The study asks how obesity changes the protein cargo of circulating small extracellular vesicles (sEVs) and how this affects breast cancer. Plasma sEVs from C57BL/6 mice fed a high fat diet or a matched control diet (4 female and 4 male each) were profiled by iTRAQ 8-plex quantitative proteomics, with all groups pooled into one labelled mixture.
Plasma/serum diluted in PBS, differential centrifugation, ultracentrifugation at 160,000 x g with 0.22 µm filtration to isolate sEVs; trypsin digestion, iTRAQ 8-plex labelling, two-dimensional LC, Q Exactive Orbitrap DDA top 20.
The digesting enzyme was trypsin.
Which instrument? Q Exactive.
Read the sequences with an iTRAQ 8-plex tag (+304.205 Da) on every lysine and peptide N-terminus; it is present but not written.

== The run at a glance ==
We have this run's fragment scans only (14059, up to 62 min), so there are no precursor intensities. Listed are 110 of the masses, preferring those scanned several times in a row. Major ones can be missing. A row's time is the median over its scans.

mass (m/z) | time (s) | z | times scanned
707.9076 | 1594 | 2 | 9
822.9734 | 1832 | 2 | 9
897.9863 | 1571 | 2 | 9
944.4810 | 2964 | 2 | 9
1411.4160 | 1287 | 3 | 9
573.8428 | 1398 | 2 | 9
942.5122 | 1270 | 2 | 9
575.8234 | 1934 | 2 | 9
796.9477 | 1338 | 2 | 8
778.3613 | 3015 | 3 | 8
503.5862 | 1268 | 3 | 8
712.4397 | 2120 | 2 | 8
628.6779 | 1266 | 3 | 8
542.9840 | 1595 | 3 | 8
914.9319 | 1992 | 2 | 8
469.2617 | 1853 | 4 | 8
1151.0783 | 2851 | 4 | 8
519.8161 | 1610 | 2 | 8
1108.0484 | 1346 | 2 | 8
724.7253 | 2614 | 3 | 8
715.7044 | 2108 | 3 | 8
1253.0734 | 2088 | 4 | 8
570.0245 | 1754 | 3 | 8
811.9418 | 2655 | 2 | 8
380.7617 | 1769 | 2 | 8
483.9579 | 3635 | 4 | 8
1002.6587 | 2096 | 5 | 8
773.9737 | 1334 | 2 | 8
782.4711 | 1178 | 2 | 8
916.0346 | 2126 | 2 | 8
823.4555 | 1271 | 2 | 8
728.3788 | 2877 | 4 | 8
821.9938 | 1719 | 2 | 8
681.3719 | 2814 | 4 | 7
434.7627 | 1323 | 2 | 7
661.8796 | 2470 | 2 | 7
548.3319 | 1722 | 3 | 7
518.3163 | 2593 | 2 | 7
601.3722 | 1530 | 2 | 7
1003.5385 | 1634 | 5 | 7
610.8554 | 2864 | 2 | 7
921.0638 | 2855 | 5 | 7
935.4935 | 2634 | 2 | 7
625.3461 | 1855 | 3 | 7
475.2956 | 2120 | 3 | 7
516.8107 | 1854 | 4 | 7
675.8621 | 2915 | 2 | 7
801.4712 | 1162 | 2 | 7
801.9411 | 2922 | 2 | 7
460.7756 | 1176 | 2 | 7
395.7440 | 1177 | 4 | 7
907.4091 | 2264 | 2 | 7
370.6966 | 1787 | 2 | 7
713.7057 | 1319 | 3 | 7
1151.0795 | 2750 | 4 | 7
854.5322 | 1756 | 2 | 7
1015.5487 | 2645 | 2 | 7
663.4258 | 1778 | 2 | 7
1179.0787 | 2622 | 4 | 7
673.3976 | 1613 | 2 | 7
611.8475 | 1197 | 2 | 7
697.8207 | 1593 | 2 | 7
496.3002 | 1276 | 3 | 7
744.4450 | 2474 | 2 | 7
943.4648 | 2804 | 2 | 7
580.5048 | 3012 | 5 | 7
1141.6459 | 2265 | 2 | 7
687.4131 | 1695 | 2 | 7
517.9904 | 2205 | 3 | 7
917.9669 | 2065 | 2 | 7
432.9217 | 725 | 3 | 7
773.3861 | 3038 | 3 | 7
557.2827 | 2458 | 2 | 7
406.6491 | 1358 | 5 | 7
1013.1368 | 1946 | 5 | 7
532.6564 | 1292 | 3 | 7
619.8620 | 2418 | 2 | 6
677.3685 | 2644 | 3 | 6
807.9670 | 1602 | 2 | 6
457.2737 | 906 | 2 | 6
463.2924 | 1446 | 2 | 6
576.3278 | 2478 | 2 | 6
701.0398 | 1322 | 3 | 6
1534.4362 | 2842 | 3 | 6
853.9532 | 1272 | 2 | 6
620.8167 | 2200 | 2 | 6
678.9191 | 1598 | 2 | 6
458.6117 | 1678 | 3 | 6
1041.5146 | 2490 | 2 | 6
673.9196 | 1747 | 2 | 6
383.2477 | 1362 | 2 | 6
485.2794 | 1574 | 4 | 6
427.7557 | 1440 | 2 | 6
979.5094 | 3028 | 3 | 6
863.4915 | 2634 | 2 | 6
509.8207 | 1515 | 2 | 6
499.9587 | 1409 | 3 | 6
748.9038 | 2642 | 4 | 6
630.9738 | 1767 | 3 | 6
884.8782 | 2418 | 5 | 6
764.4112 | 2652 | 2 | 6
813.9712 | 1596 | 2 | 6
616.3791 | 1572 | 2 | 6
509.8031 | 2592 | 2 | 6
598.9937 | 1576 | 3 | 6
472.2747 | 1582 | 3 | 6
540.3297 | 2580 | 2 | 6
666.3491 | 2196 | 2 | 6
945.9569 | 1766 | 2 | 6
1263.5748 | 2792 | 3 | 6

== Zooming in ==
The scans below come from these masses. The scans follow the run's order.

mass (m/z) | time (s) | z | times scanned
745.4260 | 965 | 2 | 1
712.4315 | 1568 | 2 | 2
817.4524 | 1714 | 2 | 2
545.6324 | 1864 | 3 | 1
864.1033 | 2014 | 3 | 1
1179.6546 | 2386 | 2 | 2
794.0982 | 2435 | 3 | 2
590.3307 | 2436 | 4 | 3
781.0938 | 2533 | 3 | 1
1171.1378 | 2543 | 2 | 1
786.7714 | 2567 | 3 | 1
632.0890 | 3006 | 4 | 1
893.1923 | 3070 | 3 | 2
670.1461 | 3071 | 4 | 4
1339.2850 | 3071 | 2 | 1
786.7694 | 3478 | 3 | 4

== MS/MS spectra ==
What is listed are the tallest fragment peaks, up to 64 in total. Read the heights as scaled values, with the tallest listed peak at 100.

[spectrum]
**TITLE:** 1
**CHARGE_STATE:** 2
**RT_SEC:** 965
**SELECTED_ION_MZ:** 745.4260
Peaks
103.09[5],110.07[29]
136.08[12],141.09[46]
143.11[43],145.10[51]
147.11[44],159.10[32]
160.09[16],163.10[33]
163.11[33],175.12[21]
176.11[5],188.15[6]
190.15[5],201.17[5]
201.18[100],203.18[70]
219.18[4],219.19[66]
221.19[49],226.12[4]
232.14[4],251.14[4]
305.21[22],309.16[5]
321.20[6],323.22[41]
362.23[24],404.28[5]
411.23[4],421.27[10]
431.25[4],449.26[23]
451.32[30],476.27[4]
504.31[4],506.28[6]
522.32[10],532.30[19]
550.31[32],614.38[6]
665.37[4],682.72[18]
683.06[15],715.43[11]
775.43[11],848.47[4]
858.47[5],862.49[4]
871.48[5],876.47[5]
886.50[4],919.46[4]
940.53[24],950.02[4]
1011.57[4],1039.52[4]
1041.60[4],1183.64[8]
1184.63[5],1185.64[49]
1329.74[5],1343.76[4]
Top candidate: GSTPQTYK - 99%
Labelled peaks: 136.08 = imm Y, 305.21 = tag ion, 362.23 = b1, 421.27 = a2, 431.25 = b2-H2O, 449.26 = b2, 451.32 = y1, 522.32 = a3, 532.30 = b3-H2O, 550.31 = b3, 614.38 = y2, 715.43 = y3, 775.43 = b5, 848.47 = a6, 858.47 = b6-H2O, 876.47 = b6, 940.53 = y5, 1039.52 = b7, 1041.60 = y6

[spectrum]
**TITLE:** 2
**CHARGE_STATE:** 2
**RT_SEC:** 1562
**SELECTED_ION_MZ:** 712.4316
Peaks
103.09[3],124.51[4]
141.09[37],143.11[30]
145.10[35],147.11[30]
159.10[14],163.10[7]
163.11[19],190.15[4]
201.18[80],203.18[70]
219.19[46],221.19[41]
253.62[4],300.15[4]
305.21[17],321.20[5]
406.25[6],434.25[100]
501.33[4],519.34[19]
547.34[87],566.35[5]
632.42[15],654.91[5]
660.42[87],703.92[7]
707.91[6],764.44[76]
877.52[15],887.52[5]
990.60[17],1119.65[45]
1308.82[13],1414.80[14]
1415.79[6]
Top candidate: ELLPTKD - 90%
Labelled peaks: 305.21 = tag ion, 406.25 = a1, 434.25 = b1, 519.34 = a2, 547.34 = b2, 566.35 = y2, 632.42 = a3, 660.42 = b3, 703.92 = prec-NH3^2, 764.44 = y4, 877.52 = y5, 990.60 = y6

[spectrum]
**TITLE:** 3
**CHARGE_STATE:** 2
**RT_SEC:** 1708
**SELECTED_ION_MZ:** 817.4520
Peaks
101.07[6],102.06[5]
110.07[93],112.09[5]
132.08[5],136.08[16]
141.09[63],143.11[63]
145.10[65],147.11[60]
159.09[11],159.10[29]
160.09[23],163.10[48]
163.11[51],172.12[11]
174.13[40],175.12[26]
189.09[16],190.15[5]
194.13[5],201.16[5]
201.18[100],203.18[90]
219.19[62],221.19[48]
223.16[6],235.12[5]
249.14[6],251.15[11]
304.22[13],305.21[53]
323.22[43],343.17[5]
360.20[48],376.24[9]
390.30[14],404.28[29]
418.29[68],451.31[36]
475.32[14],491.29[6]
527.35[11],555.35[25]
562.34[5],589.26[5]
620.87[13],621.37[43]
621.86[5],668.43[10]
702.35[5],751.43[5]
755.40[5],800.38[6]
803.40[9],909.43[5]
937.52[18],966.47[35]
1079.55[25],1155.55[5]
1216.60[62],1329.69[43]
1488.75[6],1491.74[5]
Top candidate: IHLYTLNDNAR - 99%
Labelled peaks: 110.07 = imm H, 112.09 = imm R-NH3, 136.08 = imm Y, 175.12 = y1, 343.17 = y3-NH3, 360.20 = y3, 390.30 = a1, 418.29 = b1, 491.29 = internal LYTL, 527.35 = a2, 555.35 = b2, 589.26 = y5, 668.43 = b3, 702.35 = y6, 803.40 = y7, 966.47 = y8, 1079.55 = y9, 1216.60 = y10

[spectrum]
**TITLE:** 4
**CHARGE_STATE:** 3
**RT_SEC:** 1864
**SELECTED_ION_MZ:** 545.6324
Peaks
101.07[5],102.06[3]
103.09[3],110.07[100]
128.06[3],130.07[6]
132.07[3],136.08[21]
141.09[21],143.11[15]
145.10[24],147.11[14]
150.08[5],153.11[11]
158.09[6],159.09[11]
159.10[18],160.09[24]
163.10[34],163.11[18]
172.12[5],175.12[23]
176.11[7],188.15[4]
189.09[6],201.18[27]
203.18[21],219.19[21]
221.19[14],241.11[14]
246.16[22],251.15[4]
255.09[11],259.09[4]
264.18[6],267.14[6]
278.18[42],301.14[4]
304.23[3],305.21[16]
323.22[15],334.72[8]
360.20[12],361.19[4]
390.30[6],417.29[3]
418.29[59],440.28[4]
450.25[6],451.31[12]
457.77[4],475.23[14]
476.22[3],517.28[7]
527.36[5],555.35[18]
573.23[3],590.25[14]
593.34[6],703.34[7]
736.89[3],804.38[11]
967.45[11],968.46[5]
Against scan 3, this peptide measures about 0.99 Da heavier. Recurring here: scan 3's b1, b2, y1 and y3. Moved by the same mass: scan 3's y5 to 590.25, y6 to 703.34, y7 to 804.38, y8 to 967.45.
Top candidate: IHLYTLN(+0.98)DNAR - 98%
Labelled peaks: 110.07 = imm H, 136.08 = imm Y, 158.09 = y1-NH3, 175.12 = y1, 246.16 = y2, 251.15 = internal HL, 278.18 = b2^2, 305.21 = tag ion, 334.72 = b3^2, 360.20 = y3, 390.30 = a1, 418.29 = b1, 457.77 = b5-H2O^2, 475.23 = y4, 527.36 = a2, 555.35 = b2, 573.23 = y5-NH3, 590.25 = y5, 703.34 = y6, 804.38 = y7, 967.45 = y8

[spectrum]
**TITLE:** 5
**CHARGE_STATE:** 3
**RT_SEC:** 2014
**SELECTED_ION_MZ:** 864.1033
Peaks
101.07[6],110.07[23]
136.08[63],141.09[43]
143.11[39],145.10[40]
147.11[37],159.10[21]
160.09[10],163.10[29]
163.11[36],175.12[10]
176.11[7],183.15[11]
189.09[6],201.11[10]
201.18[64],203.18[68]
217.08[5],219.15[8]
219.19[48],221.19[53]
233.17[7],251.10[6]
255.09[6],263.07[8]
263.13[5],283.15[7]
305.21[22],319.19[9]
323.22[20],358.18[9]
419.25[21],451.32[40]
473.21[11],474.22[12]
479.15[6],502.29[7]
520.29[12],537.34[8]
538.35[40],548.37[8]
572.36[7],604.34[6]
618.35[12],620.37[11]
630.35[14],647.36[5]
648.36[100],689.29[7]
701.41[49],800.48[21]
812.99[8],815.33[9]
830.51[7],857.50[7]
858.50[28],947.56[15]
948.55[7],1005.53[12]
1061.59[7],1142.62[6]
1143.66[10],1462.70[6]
Top candidate: NTQPIM(+15.99)DTDGSYFVYSK - 99%
Labelled peaks: 101.07 = imm Q, 136.08 = imm Y, 305.21 = tag ion, 358.18 = internal PIM(+15.99), 419.25 = b1, 451.32 = y1, 473.21 = internal PIM(+15.99)D, 502.29 = b2-H2O, 520.29 = b2, 538.35 = y2, 620.37 = a3, 630.35 = b3-H2O, 648.36 = b3, 701.41 = y3, 800.48 = y4, 858.50 = b5, 947.56 = y5, 1005.53 = b6

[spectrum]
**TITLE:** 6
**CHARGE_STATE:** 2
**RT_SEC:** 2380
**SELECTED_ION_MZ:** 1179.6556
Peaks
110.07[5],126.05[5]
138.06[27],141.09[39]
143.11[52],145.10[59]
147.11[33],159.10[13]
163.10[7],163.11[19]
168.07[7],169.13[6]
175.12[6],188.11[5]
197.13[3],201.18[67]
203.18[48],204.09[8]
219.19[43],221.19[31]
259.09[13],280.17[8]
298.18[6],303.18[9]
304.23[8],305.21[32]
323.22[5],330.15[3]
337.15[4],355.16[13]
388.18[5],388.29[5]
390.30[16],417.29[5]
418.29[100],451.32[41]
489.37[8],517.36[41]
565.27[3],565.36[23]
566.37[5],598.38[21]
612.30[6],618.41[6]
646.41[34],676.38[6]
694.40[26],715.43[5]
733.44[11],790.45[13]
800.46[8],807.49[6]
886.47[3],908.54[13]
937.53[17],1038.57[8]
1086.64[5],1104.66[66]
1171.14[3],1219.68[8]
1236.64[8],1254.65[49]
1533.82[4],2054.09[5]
Top candidate: LVESGFTTDPVTIENK - 99%
Labelled peaks: 169.13 = internal PV-CO, 197.13 = internal PV, 280.17 = internal PVT-H2O, 298.18 = internal PVT, 305.21 = tag ion, 390.30 = a1, 418.29 = b1, 451.32 = y1, 489.37 = a2, 517.36 = b2, 565.36 = y2, 618.41 = a3, 646.41 = b3, 676.38 = y3-H2O, 694.40 = y3, 715.43 = b4-H2O, 733.44 = b4, 790.45 = b5, 807.49 = y4, 908.54 = y5, 937.53 = b6, 1038.57 = b7, 1086.64 = y7-H2O, 1104.66 = y7, 1171.14 = prec-NH3^2, 1219.68 = y8, 1236.64 = b9-H2O, 1254.65 = b9, 1533.82 = b12-H2O

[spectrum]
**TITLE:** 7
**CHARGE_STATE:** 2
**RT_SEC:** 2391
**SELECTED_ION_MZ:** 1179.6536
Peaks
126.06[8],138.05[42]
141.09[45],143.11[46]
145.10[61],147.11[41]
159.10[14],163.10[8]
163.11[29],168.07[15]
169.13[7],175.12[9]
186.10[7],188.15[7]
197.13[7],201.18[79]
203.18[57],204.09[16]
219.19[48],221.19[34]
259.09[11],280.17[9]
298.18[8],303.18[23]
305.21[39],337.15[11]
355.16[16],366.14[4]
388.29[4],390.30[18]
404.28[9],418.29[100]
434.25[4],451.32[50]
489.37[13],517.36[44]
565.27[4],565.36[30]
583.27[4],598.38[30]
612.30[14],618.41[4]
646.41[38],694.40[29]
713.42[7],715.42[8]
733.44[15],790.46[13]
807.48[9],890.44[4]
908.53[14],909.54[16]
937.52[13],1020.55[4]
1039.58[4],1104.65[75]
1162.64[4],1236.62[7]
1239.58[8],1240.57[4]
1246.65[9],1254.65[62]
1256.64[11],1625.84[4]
The same precursor as scan 6 and at about the same time. The peaks in common include scan 6's b6, b9, y1, y2, y3, y4, y5 and y7.
Top candidate: LVESGFTTDPVTIENK - 99%
Labelled peaks: 280.17 = internal PVT-H2O, 298.18 = internal PVT, 305.21 = tag ion, 390.30 = a1, 418.29 = b1, 451.32 = y1, 489.37 = a2, 517.36 = b2, 565.36 = y2, 618.41 = a3, 646.41 = b3, 694.40 = y3, 715.42 = b4-H2O, 733.44 = b4, 790.46 = b5, 807.48 = y4, 908.53 = y5, 909.54 = y5+i, 937.52 = b6, 1020.55 = b7-H2O, 1104.65 = y7, 1236.62 = b9-H2O, 1254.65 = b9, 1625.84 = y12

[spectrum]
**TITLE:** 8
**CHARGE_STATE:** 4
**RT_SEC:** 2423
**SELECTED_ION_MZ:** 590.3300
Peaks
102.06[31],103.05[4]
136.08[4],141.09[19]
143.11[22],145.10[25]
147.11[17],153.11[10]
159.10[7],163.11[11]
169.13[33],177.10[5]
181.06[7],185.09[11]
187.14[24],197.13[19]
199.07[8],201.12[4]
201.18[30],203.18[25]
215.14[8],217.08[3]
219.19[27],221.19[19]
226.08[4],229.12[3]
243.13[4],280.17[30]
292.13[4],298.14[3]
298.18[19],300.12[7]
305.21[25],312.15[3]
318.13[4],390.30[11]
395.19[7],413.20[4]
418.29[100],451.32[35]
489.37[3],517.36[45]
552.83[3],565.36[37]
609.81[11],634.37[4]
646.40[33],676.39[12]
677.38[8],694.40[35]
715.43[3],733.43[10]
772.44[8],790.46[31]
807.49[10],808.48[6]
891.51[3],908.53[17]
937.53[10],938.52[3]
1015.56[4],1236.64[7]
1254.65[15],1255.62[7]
The same neutral mass as scan 7, in a different charge state. Recurring here: scan 7's b5, b6, b9, y1, y2, y3, y4 and y5.
Top candidate: LVESGFTTDPVTIENK - 99%
Labelled peaks: 102.06 = imm E, 169.13 = internal PV-CO, 187.14 = internal TI-CO, 197.13 = internal PV, 199.07 = internal ES-H2O, 201.12 = internal VT, 215.14 = internal TI, 217.08 = internal ES, 229.12 = internal VE, 243.13 = internal IE, 280.17 = internal PVT-H2O, 292.13 = internal SGF, 298.18 = internal PVT, 305.21 = tag ion, 312.15 = internal DPV, 318.13 = internal TTD, 390.30 = a1, 413.20 = internal TDPV, 418.29 = b1, 451.32 = y1, 489.37 = a2, 517.36 = b2, 552.83 = y7^2, 565.36 = y2, 646.40 = b3, 676.39 = y3-H2O, 677.38 = y3-NH3, 694.40 = y3, 715.43 = b4-H2O, 733.43 = b4, 772.44 = b5-H2O, 790.46 = b5, 807.49 = y4, 891.51 = y5-NH3, 908.53 = y5, 937.53 = b6, 1236.64 = b9-H2O, 1254.65 = b9

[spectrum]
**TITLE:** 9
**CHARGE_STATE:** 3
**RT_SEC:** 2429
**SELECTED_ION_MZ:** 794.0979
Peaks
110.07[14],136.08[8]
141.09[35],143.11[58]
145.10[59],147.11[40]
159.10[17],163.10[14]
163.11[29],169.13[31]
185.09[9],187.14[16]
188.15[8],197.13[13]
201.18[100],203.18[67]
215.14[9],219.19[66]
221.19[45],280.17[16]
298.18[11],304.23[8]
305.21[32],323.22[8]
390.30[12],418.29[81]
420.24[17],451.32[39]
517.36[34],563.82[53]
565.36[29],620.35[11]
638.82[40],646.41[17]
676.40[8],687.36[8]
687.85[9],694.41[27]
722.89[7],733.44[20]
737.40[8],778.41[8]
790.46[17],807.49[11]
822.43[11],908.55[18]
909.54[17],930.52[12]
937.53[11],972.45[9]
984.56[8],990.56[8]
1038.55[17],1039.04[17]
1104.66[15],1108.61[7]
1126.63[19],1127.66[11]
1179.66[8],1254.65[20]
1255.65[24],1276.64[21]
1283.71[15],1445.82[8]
Top candidate: no reliable match

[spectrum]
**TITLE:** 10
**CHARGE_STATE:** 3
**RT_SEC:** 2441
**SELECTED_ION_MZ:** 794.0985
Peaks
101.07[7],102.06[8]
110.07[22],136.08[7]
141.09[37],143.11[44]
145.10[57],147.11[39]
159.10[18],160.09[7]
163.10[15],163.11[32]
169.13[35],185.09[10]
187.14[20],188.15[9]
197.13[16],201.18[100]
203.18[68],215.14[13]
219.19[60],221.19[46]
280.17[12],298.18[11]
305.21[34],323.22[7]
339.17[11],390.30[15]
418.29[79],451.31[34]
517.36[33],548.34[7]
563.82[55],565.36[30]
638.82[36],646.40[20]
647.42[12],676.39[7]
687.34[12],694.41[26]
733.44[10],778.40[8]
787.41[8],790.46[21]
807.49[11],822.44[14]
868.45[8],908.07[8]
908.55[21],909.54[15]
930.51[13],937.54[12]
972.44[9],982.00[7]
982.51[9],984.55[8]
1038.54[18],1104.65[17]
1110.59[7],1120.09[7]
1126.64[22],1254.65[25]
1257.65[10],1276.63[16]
Top candidate: unknown

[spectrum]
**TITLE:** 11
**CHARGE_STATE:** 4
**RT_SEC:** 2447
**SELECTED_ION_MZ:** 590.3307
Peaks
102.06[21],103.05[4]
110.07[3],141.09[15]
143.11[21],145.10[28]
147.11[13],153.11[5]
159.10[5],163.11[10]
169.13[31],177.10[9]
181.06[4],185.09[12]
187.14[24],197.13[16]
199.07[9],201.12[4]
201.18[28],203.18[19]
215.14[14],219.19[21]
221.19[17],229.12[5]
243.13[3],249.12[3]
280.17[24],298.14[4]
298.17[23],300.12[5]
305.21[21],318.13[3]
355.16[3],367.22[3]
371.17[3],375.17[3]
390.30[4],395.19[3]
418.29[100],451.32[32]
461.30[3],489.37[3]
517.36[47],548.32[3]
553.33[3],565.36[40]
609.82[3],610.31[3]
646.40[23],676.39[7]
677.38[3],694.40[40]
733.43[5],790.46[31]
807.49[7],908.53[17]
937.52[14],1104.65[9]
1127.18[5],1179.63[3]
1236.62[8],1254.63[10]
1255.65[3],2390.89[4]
The same neutral mass as scan 7, in a different charge state. Recurring here: that scan's b6, b9, y1, y2, y3, y4, y5 and y7.
Top candidate: LVESGFTTDPVTIENK - 99%
Labelled peaks: 102.06 = imm E, 169.13 = internal PV-CO, 187.14 = internal TI-CO, 197.13 = internal PV, 201.12 = internal VT, 215.14 = internal TI, 229.12 = internal VE, 243.13 = internal IE, 249.12 = internal FT, 280.17 = internal PVT-H2O, 298.17 = internal PVT, 300.12 = internal TTD-H2O, 305.21 = tag ion, 318.13 = internal TTD, 390.30 = a1, 418.29 = b1, 451.32 = y1, 489.37 = a2, 517.36 = b2, 548.32 = y2-NH3, 565.36 = y2, 646.40 = b3, 676.39 = y3-H2O, 677.38 = y3-NH3, 694.40 = y3, 733.43 = b4, 790.46 = b5, 807.49 = y4, 908.53 = y5, 937.52 = b6, 1104.65 = y7, 1236.62 = b9-H2O, 1254.63 = b9

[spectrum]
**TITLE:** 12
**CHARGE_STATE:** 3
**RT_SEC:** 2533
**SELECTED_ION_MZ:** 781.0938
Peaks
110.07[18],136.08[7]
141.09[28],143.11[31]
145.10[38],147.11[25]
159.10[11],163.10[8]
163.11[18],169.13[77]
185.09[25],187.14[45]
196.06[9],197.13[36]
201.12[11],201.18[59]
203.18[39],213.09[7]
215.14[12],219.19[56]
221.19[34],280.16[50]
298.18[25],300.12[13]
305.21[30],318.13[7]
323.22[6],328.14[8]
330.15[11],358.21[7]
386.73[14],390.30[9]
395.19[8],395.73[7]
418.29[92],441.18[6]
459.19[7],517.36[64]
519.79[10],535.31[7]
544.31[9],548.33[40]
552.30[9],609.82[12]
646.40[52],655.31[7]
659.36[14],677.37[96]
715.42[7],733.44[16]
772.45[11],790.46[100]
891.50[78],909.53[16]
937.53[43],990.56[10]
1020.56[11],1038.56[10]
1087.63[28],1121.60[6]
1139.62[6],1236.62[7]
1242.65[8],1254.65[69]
Against scan 8, the neutral mass is about 17.03 Da lighter. Shared peaks include that scan's b1, b2, b3, b4, b5, b6 and b9. Shifted by that mass, divided by the ion's charge: scan 8's y2 to 548.33, y3 to 677.37, y5 to 891.50, y7^2 to 544.31.
Top candidate: LVESGFTTDPVTIEN(-17.03)K - 75%
Labelled peaks: 169.13 = internal PV-CO, 185.09 = internal DP-CO, 187.14 = internal TI-CO, 197.13 = internal PV, 201.12 = internal VT, 213.09 = internal DP, 215.14 = internal TI, 280.16 = internal PVT-H2O, 298.18 = internal PVT, 300.12 = internal TTD-H2O, 305.21 = tag ion, 318.13 = internal TTD, 386.73 = y4-H2O^2, 390.30 = a1, 395.73 = y4^2, 418.29 = b1, 517.36 = b2, 535.31 = y7-H2O^2, 544.31 = y7^2, 548.33 = y2, 646.40 = b3, 659.36 = y3-H2O, 677.37 = y3, 715.42 = b4-H2O, 733.44 = b4, 772.45 = b5-H2O, 790.46 = b5, 891.50 = y5, 909.53 = a6, 937.53 = b6, 990.56 = y6, 1020.56 = b7-H2O, 1038.56 = b7, 1087.63 = y7, 1121.60 = b8-H2O, 1139.62 = b8, 1254.65 = b9

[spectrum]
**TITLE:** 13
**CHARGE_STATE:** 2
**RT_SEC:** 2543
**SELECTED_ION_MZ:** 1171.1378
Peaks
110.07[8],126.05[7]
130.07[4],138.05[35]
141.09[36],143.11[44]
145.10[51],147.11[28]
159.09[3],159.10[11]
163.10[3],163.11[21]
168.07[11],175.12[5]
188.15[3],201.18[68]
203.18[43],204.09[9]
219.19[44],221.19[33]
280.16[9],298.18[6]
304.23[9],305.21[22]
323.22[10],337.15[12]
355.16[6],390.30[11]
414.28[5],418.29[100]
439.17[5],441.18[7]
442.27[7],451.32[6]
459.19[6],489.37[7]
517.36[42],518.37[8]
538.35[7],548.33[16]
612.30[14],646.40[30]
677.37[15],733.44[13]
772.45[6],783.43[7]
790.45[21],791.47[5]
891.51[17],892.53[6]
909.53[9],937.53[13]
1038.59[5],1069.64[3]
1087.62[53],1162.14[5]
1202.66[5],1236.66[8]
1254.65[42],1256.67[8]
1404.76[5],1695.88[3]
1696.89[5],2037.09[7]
Compared with scan 8, this peptide measures about 17.03 Da lighter. The peaks in common include scan 8's b1, b2, b3, b4, b5, b6, b9 and y1. Moved by the same mass: scan 8's y2 to 548.33, y3 to 677.37, y5 to 891.51.
Top candidate: LVESGFTTDPVTIEN(-17.03)K - 75%
Labelled peaks: 280.16 = internal PVT-H2O, 298.18 = internal PVT, 305.21 = tag ion, 390.30 = a1, 418.29 = b1, 451.32 = y1, 489.37 = a2, 517.36 = b2, 548.33 = y2, 646.40 = b3, 677.37 = y3, 733.44 = b4, 772.45 = b5-H2O, 790.45 = b5, 891.51 = y5, 909.53 = a6, 937.53 = b6, 1038.59 = b7, 1069.64 = y7-H2O, 1087.62 = y7, 1162.14 = prec-H2O^2, 1202.66 = y8, 1236.66 = b9-H2O, 1254.65 = b9, 1404.76 = y10, 1695.88 = y13, 1696.89 = y13+i

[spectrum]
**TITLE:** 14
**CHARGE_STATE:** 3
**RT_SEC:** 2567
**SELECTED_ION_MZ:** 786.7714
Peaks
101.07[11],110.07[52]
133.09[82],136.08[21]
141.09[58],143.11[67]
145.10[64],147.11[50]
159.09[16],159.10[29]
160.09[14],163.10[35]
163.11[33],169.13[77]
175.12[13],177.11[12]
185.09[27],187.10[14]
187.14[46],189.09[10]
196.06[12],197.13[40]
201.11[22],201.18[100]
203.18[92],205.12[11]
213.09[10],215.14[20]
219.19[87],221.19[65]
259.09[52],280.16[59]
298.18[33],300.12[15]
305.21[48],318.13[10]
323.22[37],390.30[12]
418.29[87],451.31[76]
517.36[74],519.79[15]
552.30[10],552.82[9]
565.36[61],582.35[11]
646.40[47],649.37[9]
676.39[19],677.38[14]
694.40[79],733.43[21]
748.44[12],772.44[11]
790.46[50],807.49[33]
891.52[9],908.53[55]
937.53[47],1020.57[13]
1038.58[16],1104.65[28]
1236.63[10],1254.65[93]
The same neutral mass as scan 7, at another charge, but 3 min later. The peaks in common include scan 7's b6, b9, y1, y2, y3, y4, y5 and y7.
Top candidate: LVESGFTTDPVTIENK - 99%
Labelled peaks: 280.16 = internal PVT-H2O, 298.18 = internal PVT, 300.12 = internal TTD-H2O, 305.21 = tag ion, 318.13 = internal TTD, 390.30 = a1, 418.29 = b1, 451.31 = y1, 517.36 = b2, 565.36 = y2, 646.40 = b3, 676.39 = y3-H2O, 677.38 = y3-NH3, 694.40 = y3, 733.43 = b4, 772.44 = b5-H2O, 790.46 = b5, 807.49 = y4, 908.53 = y5, 937.53 = b6, 1020.57 = b7-H2O, 1038.58 = b7, 1104.65 = y7, 1236.63 = b9-H2O, 1254.65 = b9

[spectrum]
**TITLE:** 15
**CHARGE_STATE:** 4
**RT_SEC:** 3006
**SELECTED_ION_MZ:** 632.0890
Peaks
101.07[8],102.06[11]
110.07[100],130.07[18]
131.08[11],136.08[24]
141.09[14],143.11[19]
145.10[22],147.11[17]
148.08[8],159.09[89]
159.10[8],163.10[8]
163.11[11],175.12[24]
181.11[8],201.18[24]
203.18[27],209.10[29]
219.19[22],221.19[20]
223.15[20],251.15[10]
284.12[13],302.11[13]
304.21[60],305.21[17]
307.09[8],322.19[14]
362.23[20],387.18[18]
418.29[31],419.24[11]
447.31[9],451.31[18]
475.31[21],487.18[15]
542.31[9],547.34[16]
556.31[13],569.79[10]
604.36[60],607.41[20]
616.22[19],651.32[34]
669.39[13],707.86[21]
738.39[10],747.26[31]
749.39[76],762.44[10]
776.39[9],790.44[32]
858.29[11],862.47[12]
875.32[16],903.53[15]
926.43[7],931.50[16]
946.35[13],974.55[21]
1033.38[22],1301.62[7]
Top candidate: GLEWLAHIYWDDDKR - 99%
Labelled peaks: 102.06 = imm E, 110.07 = imm H, 136.08 = imm Y, 159.09 = imm W, 175.12 = y1, 181.11 = internal AH-CO, 209.10 = internal AH, 223.15 = internal HI-CO, 251.15 = internal HI, 304.21 = y2^2, 305.21 = tag ion, 322.19 = internal LAH, 362.23 = b1, 419.24 = y4^2, 447.31 = a2, 475.31 = b2, 556.31 = b7^2, 569.79 = y6^2, 604.36 = b3, 607.41 = y2, 651.32 = y7^2, 707.86 = y8^2, 762.44 = a4, 776.39 = y9^2, 790.44 = b4, 903.53 = b5, 974.55 = b6, 1301.62 = y7

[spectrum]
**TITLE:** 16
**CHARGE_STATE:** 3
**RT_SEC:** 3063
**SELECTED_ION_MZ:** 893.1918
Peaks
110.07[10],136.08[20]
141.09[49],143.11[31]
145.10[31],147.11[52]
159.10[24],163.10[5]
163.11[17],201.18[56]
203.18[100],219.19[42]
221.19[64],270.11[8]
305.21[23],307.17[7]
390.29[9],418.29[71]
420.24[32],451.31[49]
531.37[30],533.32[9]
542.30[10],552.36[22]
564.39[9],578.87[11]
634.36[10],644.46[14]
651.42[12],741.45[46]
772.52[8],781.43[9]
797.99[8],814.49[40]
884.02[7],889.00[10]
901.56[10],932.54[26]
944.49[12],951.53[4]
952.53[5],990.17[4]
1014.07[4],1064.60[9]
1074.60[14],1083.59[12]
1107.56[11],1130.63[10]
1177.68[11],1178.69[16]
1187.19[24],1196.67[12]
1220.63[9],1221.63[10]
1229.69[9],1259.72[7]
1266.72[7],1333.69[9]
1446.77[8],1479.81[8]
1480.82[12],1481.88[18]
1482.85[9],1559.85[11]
Top candidate: LLLQEVRLPDLPGN(+0.98)YVTK - 98%
Labelled peaks: 136.08 = imm Y, 270.11 = internal PGN(+0.98), 305.21 = tag ion, 390.29 = a1, 418.29 = b1, 451.31 = y1, 531.37 = b2, 542.30 = y7^2, 552.36 = y2, 578.87 = b7^2, 644.46 = b3, 651.42 = y3, 741.45 = b10^2, 772.52 = b4, 797.99 = b11^2, 814.49 = y4, 889.00 = y13^2, 901.56 = b5, 932.54 = b14^2, 1014.07 = b15^2, 1083.59 = y7, 1130.63 = y17^2, 1196.67 = y8, 1481.88 = b10

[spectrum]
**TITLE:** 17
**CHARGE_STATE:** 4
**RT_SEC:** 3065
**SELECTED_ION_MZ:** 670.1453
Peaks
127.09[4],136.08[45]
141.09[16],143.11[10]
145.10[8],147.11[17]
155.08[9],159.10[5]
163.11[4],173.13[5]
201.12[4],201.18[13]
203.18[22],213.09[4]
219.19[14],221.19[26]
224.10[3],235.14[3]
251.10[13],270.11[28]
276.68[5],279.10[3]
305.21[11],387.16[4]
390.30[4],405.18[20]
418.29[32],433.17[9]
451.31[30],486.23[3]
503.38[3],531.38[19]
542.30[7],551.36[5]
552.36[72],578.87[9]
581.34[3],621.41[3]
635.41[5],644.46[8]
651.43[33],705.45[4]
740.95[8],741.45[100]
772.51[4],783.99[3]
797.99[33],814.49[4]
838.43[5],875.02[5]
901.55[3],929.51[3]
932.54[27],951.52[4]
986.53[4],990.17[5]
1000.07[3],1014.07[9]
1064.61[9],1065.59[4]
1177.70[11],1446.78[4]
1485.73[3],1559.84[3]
The same neutral mass as scan 16, at another charge and at about the same time. Shared peaks include that scan's b11^2, b14^2, b15^2, y1, y2, y3, y4 and y7^2.
Top candidate: LLLQEVRLPDLPGN(+0.98)YVTK - 99%
Labelled peaks: 127.09 = internal PG-CO, 136.08 = imm Y, 155.08 = internal PG, 173.13 = internal VT-CO, 201.12 = internal VT, 213.09 = internal PD, 251.10 = internal N(+0.98)Y-CO, 270.11 = internal PGN(+0.98), 276.68 = y2^2, 279.10 = internal N(+0.98)Y, 305.21 = tag ion, 390.30 = a1, 418.29 = b1, 433.17 = internal PGN(+0.98)Y, 451.31 = y1, 503.38 = a2, 531.38 = b2, 542.30 = y7^2, 552.36 = y2, 578.87 = b7^2, 635.41 = b8^2, 644.46 = b3, 651.43 = y3, 741.45 = b10^2, 772.51 = b4, 797.99 = b11^2, 814.49 = y4, 875.02 = b13^2, 901.55 = b5, 929.51 = y5, 932.54 = b14^2, 986.53 = y6, 1014.07 = b15^2, 1065.59 = y7-H2O

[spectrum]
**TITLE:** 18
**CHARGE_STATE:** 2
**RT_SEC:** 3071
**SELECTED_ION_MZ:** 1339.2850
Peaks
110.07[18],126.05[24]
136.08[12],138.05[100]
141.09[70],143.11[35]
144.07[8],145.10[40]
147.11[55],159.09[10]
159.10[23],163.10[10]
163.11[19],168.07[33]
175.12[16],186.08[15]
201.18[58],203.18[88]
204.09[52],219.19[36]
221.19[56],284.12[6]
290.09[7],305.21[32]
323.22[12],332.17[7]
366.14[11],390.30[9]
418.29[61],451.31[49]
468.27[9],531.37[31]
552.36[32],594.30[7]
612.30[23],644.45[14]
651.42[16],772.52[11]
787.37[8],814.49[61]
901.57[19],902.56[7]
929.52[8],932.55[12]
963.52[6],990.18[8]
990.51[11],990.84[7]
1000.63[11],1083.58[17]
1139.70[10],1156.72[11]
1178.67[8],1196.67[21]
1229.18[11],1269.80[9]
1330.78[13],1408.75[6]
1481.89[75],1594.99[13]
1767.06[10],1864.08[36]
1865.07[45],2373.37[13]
Same neutral mass as scan 16, in a different charge state and at about the same time. Recurring here: scan 16's b10, b14^2, y1, y2, y3, y4, y7 and y8.
Top candidate: LLLQEVRLPDLPGN(+0.98)YVTK - 99%
Labelled peaks: 136.08 = imm Y, 305.21 = tag ion, 390.30 = a1, 418.29 = b1, 451.31 = y1, 531.37 = b2, 552.36 = y2, 644.45 = b3, 651.42 = y3, 772.52 = b4, 814.49 = y4, 901.57 = b5, 929.52 = y5, 932.55 = b14^2, 1000.63 = b6, 1083.58 = y7, 1139.70 = b7-NH3, 1156.72 = b7, 1178.67 = y8-H2O, 1196.67 = y8, 1269.80 = b8, 1330.78 = prec-NH3^2, 1408.75 = y10, 1481.89 = b10, 1594.99 = b11, 1864.08 = b14, 1865.07 = b14+i

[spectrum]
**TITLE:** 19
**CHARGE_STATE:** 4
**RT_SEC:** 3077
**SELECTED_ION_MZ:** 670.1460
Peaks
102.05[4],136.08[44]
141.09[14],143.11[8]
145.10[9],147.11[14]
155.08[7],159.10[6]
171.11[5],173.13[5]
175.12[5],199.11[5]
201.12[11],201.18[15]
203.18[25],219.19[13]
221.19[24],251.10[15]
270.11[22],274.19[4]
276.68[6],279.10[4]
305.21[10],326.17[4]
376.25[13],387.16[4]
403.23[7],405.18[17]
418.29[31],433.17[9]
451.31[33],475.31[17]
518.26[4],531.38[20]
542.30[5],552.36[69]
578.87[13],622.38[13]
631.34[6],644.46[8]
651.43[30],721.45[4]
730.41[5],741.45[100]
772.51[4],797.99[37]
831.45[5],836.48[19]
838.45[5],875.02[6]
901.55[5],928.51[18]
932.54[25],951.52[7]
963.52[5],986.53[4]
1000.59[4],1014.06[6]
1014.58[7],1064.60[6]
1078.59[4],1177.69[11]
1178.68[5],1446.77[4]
The same neutral mass as scan 18, in a different charge state and at about the same time. Recurring here: scan 18's b1, b2, b3, b4, b14^2, y1, y2 and y3.
Top candidate: LLLQEVRLPDLPGN(+0.98)YVTK - 98%
Labelled peaks: 102.05 = imm E, 136.08 = imm Y, 155.08 = internal PG, 173.13 = internal VT-CO, 201.12 = internal VT, 270.11 = internal PGN(+0.98), 276.68 = y2^2, 305.21 = tag ion, 326.17 = internal LPD, 418.29 = b1, 451.31 = y1, 531.38 = b2, 542.30 = y7^2, 552.36 = y2, 578.87 = b7^2, 644.46 = b3, 651.43 = y3, 741.45 = b10^2, 772.51 = b4, 797.99 = b11^2, 875.02 = b13^2, 901.55 = b5, 932.54 = b14^2, 986.53 = y6, 1014.06 = b15^2

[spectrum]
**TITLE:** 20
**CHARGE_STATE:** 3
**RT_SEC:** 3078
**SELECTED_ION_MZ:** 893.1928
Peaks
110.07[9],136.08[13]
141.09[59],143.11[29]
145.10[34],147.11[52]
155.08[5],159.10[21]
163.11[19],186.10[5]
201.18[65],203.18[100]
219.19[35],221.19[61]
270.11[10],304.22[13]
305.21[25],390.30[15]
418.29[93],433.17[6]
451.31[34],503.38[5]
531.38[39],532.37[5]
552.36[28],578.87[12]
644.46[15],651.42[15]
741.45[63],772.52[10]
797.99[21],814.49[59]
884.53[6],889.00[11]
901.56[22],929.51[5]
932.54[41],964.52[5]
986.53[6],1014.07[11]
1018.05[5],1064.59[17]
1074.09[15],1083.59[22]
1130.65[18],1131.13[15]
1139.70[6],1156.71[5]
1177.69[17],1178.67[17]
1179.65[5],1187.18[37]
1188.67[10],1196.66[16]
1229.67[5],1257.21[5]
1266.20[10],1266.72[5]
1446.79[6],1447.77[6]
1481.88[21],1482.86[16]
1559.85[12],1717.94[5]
The same neutral mass as scan 18, at another charge and at about the same time. The peaks in common include scan 18's b14^2, y1, y2, y3, y4, y5, y7 and y8.
Top candidate: LLLQEVRLPDLPGN(+0.98)YVTK - 99%
Labelled peaks: 136.08 = imm Y, 155.08 = internal PG, 270.11 = internal PGN(+0.98), 390.30 = a1, 418.29 = b1, 451.31 = y1, 503.38 = a2, 531.38 = b2, 552.36 = y2, 578.87 = b7^2, 644.46 = b3, 651.42 = y3, 741.45 = b10^2, 772.52 = b4, 797.99 = b11^2, 814.49 = y4, 884.53 = b5-NH3, 889.00 = y13^2, 901.56 = b5, 929.51 = y5, 932.54 = b14^2, 986.53 = y6, 1014.07 = b15^2, 1074.09 = y16^2, 1083.59 = y7, 1139.70 = b7-NH3, 1156.71 = b7, 1178.67 = y8-H2O, 1179.65 = y8-NH3, 1196.66 = y8, 1481.88 = b10

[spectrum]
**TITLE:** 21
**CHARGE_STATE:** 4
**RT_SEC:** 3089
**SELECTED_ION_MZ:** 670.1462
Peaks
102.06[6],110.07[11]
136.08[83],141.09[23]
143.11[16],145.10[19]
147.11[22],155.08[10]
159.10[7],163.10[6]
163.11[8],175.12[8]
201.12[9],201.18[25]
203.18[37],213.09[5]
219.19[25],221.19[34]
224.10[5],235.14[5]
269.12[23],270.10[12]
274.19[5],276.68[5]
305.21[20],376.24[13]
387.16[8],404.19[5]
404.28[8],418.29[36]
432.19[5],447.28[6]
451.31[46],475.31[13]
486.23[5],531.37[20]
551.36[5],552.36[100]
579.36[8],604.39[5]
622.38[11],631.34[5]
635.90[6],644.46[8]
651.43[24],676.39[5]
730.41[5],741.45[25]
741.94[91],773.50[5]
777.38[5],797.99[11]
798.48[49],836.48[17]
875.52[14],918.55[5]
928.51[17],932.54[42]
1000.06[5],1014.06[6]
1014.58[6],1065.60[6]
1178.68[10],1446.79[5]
Same neutral mass as scan 18, at another charge and at about the same time. A modification may sit on another residue here, which would move the fragments between the two sites. The peaks in common include scan 18's b1, b2, b3, b14^2, y1, y2 and y3.
Top candidate: LLLQ(+0.98)EVRLPDLPGNYVTK - 99%
Labelled peaks: 102.06 = imm E, 136.08 = imm Y, 155.08 = internal PG, 201.12 = internal VT, 213.09 = internal PD, 269.12 = internal PGN, 276.68 = y2^2, 305.21 = tag ion, 418.29 = b1, 451.31 = y1, 531.37 = b2, 552.36 = y2, 579.36 = b7^2, 635.90 = b8^2, 644.46 = b3, 651.43 = y3, 741.94 = b10^2, 773.50 = b4, 798.48 = b11^2, 875.52 = b13^2, 932.54 = b14^2, 1014.06 = b15^2, 1178.68 = y8-NH3

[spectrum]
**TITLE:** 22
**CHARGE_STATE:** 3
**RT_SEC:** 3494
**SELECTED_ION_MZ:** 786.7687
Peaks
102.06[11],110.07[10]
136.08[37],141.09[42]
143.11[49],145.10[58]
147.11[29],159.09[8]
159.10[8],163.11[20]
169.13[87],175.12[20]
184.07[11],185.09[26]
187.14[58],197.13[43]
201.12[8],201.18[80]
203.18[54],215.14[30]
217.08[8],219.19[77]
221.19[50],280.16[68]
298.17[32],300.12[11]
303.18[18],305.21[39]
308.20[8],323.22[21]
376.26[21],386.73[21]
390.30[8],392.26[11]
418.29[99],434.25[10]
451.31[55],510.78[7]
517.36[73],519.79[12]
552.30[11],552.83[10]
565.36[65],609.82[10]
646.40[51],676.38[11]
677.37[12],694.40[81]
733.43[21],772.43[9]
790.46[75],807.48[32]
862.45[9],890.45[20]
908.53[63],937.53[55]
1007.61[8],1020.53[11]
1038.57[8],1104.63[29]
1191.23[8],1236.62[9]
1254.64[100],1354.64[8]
The same neutral mass as scan 8, at another charge, but 18 min later. Shared peaks include that scan's b6, b9, y1, y2, y3, y4, y5 and y7^2.
Top candidate: LVESGFTTDPVTIENK - 99%
Labelled peaks: 102.06 = imm E, 169.13 = internal PV-CO, 187.14 = internal TI-CO, 197.13 = internal PV, 201.12 = internal VT, 215.14 = internal TI, 217.08 = internal ES, 280.16 = internal PVT-H2O, 298.17 = internal PVT, 305.21 = tag ion, 390.30 = a1, 418.29 = b1, 451.31 = y1, 517.36 = b2, 552.83 = y7^2, 565.36 = y2, 646.40 = b3, 676.38 = y3-H2O, 677.37 = y3-NH3, 694.40 = y3, 733.43 = b4, 790.46 = b5, 807.48 = y4, 908.53 = y5, 937.53 = b6, 1038.57 = b7, 1236.62 = b9-H2O, 1254.64 = b9

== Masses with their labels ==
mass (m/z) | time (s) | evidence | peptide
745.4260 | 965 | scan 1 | GSTPQTYK
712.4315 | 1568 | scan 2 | ELLPTKD
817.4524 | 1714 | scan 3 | IHLYTLNDNAR
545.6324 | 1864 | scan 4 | IHLYTLN(+0.98)DNAR
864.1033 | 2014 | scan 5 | NTQPIM(+15.99)DTDGSYFVYSK
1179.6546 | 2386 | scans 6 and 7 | LVESGFTTDPVTIENK
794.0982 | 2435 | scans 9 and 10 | unknown
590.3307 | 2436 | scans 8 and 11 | LVESGFTTDPVTIENK
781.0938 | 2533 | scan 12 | LVESGFTTDPVTIEN(-17.03)K (uncertain)
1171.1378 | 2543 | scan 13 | LVESGFTTDPVTIEN(-17.03)K (uncertain)
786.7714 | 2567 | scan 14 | LVESGFTTDPVTIENK
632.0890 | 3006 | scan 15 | GLEWLAHIYWDDDKR
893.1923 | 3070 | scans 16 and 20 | LLLQEVRLPDLPGN(+0.98)YVTK
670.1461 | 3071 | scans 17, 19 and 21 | LLLQEVRLPDLPGN(+0.98)YVTK
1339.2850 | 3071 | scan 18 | LLLQEVRLPDLPGN(+0.98)YVTK
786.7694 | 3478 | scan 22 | LVESGFTTDPVTIENK